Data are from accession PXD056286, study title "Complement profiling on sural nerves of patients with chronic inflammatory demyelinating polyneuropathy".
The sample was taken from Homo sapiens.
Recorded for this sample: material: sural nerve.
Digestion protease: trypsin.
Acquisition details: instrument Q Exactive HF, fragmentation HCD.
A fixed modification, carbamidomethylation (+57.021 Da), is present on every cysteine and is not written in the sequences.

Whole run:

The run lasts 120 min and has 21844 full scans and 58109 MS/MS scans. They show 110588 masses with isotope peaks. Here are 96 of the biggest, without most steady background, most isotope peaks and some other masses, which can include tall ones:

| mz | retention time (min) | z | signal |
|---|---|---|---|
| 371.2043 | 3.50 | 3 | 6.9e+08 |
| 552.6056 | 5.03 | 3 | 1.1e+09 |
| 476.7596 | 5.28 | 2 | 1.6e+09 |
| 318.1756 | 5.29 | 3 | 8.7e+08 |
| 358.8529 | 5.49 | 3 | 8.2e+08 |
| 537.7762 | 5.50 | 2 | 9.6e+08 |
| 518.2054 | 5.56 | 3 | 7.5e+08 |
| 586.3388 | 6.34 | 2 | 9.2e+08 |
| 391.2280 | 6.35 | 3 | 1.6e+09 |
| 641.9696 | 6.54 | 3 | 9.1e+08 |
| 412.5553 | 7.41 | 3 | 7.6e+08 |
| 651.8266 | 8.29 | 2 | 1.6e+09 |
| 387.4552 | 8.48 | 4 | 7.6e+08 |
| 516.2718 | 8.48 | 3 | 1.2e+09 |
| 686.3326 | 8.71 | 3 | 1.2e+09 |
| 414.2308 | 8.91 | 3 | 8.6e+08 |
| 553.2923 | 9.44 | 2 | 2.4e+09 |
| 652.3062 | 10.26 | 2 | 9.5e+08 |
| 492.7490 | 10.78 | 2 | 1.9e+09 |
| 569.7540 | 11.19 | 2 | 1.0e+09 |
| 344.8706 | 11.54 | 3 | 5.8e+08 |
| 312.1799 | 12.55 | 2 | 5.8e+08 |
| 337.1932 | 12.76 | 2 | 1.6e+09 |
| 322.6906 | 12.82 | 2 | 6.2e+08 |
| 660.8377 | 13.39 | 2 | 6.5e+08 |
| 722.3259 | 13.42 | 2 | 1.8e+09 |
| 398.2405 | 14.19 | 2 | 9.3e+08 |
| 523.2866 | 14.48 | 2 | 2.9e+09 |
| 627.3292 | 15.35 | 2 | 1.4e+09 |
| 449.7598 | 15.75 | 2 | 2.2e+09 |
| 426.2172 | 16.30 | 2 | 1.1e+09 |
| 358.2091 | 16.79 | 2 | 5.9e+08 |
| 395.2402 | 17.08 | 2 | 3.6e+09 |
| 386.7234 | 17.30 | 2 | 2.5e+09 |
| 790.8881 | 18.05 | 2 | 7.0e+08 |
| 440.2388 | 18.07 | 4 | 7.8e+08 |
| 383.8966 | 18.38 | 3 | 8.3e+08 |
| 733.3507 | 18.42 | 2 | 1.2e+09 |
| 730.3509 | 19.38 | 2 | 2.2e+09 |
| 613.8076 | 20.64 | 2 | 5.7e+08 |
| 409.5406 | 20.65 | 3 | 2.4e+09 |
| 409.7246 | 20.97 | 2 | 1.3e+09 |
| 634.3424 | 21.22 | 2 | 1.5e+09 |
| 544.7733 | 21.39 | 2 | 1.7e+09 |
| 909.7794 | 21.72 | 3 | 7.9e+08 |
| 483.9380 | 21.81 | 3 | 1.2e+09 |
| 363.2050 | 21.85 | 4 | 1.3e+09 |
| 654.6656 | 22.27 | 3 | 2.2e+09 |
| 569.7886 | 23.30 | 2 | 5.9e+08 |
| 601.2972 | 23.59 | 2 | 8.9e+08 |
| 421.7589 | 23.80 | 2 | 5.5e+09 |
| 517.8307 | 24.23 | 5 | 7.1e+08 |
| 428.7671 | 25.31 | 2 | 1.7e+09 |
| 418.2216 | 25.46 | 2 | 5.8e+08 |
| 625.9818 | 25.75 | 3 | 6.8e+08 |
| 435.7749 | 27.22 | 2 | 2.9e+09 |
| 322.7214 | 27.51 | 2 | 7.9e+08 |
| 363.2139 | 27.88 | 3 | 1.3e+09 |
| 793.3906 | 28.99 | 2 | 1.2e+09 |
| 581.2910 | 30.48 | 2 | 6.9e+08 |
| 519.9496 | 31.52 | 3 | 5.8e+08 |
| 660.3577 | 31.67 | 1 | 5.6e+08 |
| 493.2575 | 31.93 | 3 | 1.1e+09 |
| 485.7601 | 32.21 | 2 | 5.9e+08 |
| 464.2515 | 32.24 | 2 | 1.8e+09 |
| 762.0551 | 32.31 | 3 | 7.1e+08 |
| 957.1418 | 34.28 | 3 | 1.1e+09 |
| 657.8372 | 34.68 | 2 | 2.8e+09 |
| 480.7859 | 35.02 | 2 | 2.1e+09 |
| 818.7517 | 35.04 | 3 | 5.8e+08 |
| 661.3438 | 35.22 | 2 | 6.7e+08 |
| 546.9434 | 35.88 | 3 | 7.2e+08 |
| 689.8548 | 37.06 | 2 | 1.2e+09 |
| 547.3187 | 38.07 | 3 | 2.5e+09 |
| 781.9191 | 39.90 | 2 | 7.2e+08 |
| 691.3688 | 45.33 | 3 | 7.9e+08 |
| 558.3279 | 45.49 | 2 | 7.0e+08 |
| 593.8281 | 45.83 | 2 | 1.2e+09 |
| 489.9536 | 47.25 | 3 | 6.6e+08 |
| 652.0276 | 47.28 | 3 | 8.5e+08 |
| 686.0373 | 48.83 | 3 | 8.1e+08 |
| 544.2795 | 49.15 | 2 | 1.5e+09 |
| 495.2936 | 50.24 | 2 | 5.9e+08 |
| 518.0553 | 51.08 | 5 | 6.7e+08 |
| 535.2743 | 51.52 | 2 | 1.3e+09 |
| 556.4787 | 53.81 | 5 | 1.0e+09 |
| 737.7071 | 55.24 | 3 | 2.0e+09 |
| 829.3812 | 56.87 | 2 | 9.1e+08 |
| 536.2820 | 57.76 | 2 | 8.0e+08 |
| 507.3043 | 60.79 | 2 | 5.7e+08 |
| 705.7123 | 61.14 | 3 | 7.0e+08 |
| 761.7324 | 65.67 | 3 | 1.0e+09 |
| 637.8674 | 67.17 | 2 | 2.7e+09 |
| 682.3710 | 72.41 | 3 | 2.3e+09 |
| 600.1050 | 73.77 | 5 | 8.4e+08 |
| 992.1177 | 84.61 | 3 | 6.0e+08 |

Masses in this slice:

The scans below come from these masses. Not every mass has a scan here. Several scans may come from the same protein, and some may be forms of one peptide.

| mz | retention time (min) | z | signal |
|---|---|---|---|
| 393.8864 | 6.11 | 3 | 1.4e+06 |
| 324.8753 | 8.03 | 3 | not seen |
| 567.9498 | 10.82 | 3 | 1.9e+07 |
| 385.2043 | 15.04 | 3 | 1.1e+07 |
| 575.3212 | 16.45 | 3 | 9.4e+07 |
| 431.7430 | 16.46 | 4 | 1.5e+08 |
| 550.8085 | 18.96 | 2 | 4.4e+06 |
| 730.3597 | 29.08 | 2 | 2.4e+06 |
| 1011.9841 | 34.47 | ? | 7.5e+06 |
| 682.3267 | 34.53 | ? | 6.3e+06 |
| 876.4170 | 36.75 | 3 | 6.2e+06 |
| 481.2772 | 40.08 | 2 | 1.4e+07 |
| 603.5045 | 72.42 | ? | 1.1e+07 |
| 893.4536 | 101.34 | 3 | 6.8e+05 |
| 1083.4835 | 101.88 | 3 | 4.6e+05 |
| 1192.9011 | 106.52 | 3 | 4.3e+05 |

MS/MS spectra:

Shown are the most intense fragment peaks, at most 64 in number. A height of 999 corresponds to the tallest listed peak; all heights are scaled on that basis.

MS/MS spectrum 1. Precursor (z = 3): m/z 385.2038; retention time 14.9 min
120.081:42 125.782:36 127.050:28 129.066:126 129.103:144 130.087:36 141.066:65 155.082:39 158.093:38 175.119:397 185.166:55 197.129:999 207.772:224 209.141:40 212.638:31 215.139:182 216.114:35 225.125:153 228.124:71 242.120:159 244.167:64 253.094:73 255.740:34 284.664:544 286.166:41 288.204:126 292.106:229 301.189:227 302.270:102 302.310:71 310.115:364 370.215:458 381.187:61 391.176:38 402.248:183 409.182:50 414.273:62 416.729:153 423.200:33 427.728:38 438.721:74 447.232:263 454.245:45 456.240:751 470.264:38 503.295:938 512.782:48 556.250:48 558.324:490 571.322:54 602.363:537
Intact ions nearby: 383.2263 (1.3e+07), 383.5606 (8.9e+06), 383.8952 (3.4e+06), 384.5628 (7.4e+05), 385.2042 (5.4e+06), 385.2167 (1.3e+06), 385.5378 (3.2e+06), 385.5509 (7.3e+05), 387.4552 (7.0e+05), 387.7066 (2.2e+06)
Peptide: ELGDHVTNLR
Chance of being right: 0.99
Ion assignments:
* 175.12 = y1
* 288.20 = y2
* 402.25 = y3
* 503.30 = y4
* 602.36 = y5
* 370.22 = y6++
* 427.73 = y7++
* 456.24 = y8++
* 512.78 = y9++
* 158.09 = y1-NH3
* 447.23 = y8-H2O++
* 225.13 = b2-H2O
* 215.14 = a2
* 253.09 = internal-DH
* 310.12 = internal-GDH
* 409.18 = internal-GDHV
* 423.20 = internal-LGDH

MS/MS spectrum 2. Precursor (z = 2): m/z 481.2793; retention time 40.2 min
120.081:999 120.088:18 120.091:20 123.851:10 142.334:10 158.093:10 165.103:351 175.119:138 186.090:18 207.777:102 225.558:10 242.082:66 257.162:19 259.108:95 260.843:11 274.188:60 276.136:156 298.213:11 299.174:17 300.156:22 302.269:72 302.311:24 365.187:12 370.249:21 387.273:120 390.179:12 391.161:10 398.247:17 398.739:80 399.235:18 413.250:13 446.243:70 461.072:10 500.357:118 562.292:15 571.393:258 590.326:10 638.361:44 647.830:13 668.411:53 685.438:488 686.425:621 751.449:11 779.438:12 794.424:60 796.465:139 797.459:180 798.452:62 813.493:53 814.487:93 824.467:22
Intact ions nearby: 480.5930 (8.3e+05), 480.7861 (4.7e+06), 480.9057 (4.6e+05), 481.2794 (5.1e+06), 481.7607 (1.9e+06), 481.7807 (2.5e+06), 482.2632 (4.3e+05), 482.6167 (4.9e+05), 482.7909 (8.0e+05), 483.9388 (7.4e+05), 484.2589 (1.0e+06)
Peptide: FQGLLLDR
Chance of being right: 0.65
Other contenders: other (0.35)
Ion assignments:
* 175.12 = y1
* 686.43 = y6
* 814.49 = y7
* 276.14 = b2
* 446.24 = b4
* 158.09 = y1-NH3
* 668.41 = y6-H2O
* 796.47 = y7-H2O
* 797.46 = y7-NH3
* 398.74 = y7-H2O++
* 399.24 = y7-NH3++
* 259.11 = b2-NH3
* 186.09 = internal-QG
* 299.17 = internal-QGL
* 120.08 = Imm-F
Further peaks fit a co-eluting peptide: FQNALLVR (2+, m/z 480.79): y2 274.19, y3 387.27, b3 390.18, y4 500.36, y5 571.39, y6 685.44

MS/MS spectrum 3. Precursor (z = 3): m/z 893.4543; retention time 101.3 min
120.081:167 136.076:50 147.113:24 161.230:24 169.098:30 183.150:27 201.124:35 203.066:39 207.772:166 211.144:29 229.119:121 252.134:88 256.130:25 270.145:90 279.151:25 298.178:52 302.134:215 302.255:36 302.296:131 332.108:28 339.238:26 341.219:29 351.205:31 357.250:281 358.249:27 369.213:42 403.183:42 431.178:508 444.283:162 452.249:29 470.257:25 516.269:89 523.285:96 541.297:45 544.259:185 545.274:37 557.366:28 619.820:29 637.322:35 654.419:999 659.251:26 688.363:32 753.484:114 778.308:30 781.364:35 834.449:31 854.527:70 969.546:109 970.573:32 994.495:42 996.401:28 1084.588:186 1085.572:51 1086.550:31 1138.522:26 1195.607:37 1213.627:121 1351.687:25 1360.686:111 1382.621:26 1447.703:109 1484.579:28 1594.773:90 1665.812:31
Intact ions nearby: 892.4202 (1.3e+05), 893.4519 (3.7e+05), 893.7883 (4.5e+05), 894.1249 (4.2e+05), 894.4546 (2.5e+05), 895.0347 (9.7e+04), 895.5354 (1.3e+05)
Peptide: SDVEIPATVTAFSFEDDTVPLSPLK
Chance of being right: 0.99
Ion assignments:
* 147.11 = y1
* 357.25 = y3
* 444.28 = y4
* 557.37 = y5
* 654.42 = y6
* 753.48 = y7
* 854.53 = y8
* 969.55 = y9
* 1084.59 = y10
* 1213.63 = y11
* 1360.69 = y12
* 1447.70 = y13
* 1665.81 = y15
* 203.07 = b2
* 302.13 = b3
* 431.18 = b4
* 544.26 = b5
* 1594.77 = b15
* 339.24 = y3-H2O
* 1195.61 = y11-H2O
* 403.18 = a4
* 516.27 = a5
* 169.10 = internal-PA
* 183.15 = internal-IP-CO
* 201.12 = internal-TV
* 211.14 = internal-IP
* 229.12 = internal-VE
* 252.13 = internal-PAT-H2O
* 270.15 = internal-PAT
* 298.18 = internal-TVP
* 332.11 = internal-DDT
* 369.21 = internal-PATV
* 470.26 = internal-PATVT
* 541.30 = internal-PATVTA
* 120.08 = Imm-F

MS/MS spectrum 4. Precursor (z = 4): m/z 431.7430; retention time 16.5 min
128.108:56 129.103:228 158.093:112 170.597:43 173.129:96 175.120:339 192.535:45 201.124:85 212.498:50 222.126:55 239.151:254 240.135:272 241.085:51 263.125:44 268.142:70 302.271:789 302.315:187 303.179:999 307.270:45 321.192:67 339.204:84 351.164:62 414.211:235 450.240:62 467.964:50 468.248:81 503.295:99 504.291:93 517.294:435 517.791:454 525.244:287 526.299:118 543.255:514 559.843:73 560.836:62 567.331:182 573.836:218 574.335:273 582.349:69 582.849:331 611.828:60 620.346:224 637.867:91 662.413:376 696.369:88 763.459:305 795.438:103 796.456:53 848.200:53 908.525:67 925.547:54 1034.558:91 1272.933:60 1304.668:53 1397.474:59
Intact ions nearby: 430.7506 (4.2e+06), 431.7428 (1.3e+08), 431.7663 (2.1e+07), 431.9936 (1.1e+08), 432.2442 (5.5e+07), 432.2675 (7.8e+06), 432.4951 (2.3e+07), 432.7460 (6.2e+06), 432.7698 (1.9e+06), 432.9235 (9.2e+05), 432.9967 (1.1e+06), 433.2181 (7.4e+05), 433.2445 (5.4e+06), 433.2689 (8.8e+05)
Peptide: QKVEPLRAELQEGAR
Chance of being right: 0.90
Ion assignments:
* 175.12 = y1
* 303.18 = y3
* 620.35 = y11++
* 526.30 = b9++
* 158.09 = y1-NH3
* 414.21 = y4-H2O
* 543.26 = y5-NH3
* 611.83 = y11-NH3++
* 239.15 = b2-H2O
* 240.14 = b2-NH3
* 339.20 = b3-NH3
* 468.25 = b4-NH3
* 1034.56 = b9-NH3
* 517.29 = b9-H2O++
* 517.79 = b9-NH3++
* 573.84 = b10-H2O++
* 574.34 = b10-NH3++
* 637.87 = b11-H2O++
* 567.33 = internal-PLRAE

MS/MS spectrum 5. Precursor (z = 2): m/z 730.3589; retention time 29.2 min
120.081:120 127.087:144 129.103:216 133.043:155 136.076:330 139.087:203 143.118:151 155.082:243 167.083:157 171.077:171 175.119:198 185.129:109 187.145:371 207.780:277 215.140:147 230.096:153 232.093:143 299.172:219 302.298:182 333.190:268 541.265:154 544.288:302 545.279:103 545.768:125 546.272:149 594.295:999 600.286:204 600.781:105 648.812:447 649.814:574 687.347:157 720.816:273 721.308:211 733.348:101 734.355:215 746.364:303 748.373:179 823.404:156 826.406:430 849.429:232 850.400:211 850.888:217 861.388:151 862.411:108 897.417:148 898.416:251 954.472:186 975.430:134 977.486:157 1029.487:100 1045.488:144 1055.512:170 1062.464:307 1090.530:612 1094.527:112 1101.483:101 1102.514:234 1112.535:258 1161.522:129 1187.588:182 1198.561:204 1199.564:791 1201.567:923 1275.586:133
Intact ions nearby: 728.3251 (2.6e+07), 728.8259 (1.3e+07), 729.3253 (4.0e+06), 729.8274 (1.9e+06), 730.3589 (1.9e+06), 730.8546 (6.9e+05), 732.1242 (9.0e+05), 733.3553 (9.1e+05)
Peptide: IAYGTQGSSGYSLR
Chance of being right: 0.85
Other contenders: other (0.15)
Ion assignments:
* 175.12 = y1
* 826.41 = y8
* 954.47 = y9
* 1055.51 = y10
* 1112.54 = y11
* 185.13 = b2
* 1094.53 = y11-H2O
* 136.08 = Imm-Y

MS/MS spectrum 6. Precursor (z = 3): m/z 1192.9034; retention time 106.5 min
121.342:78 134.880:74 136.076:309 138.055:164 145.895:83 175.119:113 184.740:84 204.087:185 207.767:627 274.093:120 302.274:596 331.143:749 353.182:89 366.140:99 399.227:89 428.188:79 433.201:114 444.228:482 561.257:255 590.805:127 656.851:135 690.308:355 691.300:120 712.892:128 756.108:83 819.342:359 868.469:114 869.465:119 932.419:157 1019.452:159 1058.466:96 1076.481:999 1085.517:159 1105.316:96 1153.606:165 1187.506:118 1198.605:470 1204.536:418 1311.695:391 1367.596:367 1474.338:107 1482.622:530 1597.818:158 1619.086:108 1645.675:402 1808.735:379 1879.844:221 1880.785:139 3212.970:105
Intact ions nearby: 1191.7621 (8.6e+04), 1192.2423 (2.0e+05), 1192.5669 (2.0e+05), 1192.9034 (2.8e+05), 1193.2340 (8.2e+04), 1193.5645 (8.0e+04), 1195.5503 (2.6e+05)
Peptide: CGILPISQESLLLGDVAYYDYQGSLEEQEER via the M+2 peak
Chance of being right: 0.99
Ion assignments:
* 175.12 = y1
* 433.20 = y3
* 561.26 = y4
* 690.31 = y5
* 819.34 = y6
* 932.42 = y7
* 1019.45 = y8
* 1076.48 = y9
* 1204.54 = y10
* 1367.60 = y11
* 1482.62 = y12
* 1645.68 = y13
* 1808.74 = y14
* 331.14 = b3
* 444.23 = b4
* 869.47 = b8
* 1085.52 = b10
* 1198.61 = b11
* 1311.70 = b12
* 1058.47 = y9-H2O
* 1187.51 = y10-NH3
* 136.08 = Imm-Y

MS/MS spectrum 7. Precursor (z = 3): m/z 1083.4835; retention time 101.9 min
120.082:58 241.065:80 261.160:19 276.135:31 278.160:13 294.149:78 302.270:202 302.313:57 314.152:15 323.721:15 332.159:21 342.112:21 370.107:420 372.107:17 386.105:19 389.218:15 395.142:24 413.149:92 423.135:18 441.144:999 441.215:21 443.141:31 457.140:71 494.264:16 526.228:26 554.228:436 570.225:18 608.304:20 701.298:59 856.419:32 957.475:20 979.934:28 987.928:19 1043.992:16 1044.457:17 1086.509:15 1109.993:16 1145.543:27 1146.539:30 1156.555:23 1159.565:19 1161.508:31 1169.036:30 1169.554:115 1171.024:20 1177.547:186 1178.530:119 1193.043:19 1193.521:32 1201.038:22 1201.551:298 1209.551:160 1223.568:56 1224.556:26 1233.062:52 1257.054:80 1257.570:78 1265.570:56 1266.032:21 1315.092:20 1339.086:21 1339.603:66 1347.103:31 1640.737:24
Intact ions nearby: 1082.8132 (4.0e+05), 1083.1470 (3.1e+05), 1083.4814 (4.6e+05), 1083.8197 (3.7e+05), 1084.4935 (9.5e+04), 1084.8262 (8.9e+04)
Peptide: no reliable match

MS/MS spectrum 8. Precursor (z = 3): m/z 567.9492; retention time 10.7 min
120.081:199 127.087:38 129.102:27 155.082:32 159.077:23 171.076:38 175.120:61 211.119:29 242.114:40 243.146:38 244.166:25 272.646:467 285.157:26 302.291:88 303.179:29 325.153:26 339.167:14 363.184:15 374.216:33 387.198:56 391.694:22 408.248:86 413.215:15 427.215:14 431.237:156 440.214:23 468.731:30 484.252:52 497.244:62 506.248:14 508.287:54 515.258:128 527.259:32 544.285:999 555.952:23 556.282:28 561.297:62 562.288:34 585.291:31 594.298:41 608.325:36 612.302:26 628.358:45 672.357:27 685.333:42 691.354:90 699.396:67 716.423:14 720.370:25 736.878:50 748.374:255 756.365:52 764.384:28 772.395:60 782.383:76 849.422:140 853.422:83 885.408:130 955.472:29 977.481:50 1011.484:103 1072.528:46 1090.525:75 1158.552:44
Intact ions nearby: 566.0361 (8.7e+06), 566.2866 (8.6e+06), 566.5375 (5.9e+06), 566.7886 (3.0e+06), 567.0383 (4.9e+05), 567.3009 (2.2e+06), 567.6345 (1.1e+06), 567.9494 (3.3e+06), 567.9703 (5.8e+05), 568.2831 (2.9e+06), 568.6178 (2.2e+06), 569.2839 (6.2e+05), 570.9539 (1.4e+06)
Peptide: no peptide assigned

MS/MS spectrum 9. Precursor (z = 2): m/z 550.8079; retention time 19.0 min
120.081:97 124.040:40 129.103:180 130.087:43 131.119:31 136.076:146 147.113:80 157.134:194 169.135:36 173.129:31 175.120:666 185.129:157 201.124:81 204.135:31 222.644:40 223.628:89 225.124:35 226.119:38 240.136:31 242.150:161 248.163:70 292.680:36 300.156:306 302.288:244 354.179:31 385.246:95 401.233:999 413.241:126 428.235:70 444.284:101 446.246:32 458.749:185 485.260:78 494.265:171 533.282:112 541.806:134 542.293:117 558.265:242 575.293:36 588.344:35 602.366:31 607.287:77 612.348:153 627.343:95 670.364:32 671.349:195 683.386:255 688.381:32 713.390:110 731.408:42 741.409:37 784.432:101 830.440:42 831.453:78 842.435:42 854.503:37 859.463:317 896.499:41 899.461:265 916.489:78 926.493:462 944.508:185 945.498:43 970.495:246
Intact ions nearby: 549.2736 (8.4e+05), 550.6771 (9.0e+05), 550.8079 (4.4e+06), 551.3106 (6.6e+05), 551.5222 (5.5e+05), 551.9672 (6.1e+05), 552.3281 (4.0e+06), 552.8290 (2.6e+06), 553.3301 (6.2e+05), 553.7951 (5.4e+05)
Peptide: LADLIERDR
Chance of being right: 0.99
Ion assignments:
* 175.12 = y1
* 446.25 = y3
* 575.29 = y4
* 688.38 = y5
* 401.23 = y6++
* 916.49 = y7
* 458.75 = y7++
* 494.27 = y8++
* 185.13 = b2
* 300.16 = b3
* 413.24 = b4
* 926.49 = b8
* 428.24 = y3-H2O
* 558.27 = y4-NH3
* 670.36 = y5-H2O
* 671.35 = y5-NH3
* 784.43 = y6-NH3
* 899.46 = y7-NH3
* 970.50 = y8-NH3
* 485.26 = y8-H2O++
* 157.13 = a2
* 385.25 = a4
* 541.81 = precursor-H2O++
* 542.29 = precursor-NH3++

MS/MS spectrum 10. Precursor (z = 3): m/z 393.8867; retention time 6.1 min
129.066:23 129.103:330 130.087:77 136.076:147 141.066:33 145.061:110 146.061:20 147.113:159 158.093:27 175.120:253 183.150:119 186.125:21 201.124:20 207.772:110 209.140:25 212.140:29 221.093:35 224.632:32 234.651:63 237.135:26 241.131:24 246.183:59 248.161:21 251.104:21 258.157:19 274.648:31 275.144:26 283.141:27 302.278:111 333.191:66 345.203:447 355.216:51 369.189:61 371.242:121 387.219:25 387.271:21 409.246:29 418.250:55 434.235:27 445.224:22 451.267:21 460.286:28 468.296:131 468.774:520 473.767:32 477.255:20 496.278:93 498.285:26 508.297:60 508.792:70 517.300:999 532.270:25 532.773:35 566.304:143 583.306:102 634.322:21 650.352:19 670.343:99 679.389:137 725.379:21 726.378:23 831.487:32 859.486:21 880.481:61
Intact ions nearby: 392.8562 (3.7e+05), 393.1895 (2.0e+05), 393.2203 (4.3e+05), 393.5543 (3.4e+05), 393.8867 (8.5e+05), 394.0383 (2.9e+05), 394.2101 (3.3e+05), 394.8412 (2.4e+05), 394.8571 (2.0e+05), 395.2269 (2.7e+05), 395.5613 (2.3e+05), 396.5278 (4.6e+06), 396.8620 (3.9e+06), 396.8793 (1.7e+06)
Peptide: NGKPISSSYVK
Chance of being right: 0.90
Ion assignments:
* 147.11 = y1
* 246.18 = y2
* 409.25 = y3
* 496.28 = y4
* 583.31 = y5
* 670.34 = y6
* 880.48 = y8
* 129.10 = y1-H2O
* 130.09 = y1-NH3
* 283.14 = b3-NH3
* 136.08 = Imm-Y

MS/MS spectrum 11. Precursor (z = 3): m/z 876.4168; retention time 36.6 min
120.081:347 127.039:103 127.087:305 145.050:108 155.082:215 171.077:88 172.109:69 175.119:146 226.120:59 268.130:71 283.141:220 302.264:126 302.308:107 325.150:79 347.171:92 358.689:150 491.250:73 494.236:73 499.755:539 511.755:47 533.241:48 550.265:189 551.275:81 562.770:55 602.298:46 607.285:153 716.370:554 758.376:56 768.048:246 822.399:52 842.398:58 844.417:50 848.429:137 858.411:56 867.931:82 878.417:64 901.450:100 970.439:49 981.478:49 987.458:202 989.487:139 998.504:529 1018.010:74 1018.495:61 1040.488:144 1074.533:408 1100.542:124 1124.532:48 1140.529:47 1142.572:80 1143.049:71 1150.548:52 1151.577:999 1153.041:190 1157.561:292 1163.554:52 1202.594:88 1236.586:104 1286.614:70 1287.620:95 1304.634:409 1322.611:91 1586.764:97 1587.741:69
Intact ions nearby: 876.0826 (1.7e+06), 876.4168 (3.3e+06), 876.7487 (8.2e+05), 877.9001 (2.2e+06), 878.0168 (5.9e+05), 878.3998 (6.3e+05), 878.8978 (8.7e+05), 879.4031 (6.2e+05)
Peptide: KFPEDGSAPYGARYVGSM[+15.9949]VADVHR via the M+2 peak
Chance of being right: 0.30
Other contenders: other (0.70)
Ion assignments:
* 175.12 = y1
* 987.46 = y9
* 494.24 = y9++
* 1157.56 = b22++
* 970.44 = y9-NH3
* 758.38 = y14-H2O++
* 120.08 = Imm-F

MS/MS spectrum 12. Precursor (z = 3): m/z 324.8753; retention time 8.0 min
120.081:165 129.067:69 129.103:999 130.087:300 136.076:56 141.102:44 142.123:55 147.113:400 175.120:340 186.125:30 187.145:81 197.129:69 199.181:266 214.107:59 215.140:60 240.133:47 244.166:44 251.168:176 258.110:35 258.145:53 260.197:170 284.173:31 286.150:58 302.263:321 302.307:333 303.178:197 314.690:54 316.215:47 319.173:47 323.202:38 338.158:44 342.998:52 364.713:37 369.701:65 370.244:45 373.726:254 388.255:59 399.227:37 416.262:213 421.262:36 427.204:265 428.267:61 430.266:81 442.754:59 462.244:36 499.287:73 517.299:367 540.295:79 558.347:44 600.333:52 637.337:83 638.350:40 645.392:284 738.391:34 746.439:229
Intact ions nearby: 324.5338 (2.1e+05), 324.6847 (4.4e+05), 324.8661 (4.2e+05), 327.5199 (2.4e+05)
Peptide: LLTKEQLK
Chance of being right: 0.99
Ion assignments:
* 147.11 = y1
* 260.20 = y2
* 388.26 = y3
* 517.30 = y4
* 645.39 = y5
* 323.20 = y5++
* 746.44 = y6
* 373.73 = y6++
* 430.27 = y7++
* 129.10 = y1-H2O
* 130.09 = y1-NH3
* 370.24 = y3-H2O
* 499.29 = y4-H2O
* 314.69 = y5-NH3++
* 364.71 = y6-H2O++
* 421.26 = y7-H2O++
* 199.18 = a2

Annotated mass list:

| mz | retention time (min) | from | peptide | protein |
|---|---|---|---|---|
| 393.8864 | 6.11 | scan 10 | NGKPISSSYVK | PFKL |
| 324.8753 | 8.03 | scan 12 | LLTKEQLK | SERPINH1 |
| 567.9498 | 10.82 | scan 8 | unknown | - |
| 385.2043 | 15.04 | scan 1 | ELGDHVTNLR | FTH1 |
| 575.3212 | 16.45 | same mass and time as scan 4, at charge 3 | QKVEPLRAELQEGAR | APOA1 |
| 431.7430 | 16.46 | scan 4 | QKVEPLRAELQEGAR | APOA1 |
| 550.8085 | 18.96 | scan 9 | LADLIERDR | ALDH1A1 (or a close relative) |
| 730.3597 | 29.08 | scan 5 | IAYGTQGSSGYSLR | KLKB1 |
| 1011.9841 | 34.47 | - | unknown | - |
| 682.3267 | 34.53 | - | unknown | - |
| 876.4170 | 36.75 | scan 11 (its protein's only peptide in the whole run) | KFPEDGSAPYGARYVGSM[+15.9949]VADVHR via the M+2 peak (only a guess) | FBP2, if the peptide is right (rests on one peptide) |
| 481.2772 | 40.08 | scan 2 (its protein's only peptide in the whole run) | FQGLLLDR (uncertain) | APOLD1, if the peptide is right (rests on one peptide) |
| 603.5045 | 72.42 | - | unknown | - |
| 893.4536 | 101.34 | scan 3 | SDVEIPATVTAFSFEDDTVPLSPLK | ADD3 |
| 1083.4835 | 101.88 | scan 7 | unknown | - |
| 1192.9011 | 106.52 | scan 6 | CGILPISQESLLLGDVAYYDYQGSLEEQEER via the M+2 peak | ADD3 |

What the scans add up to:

- Scans 3 and 6: 2 peptides of Gamma-adducin (ADD3, Q9UEY8). These scans cover residues 245-275 and 402-426 of its 706 residues.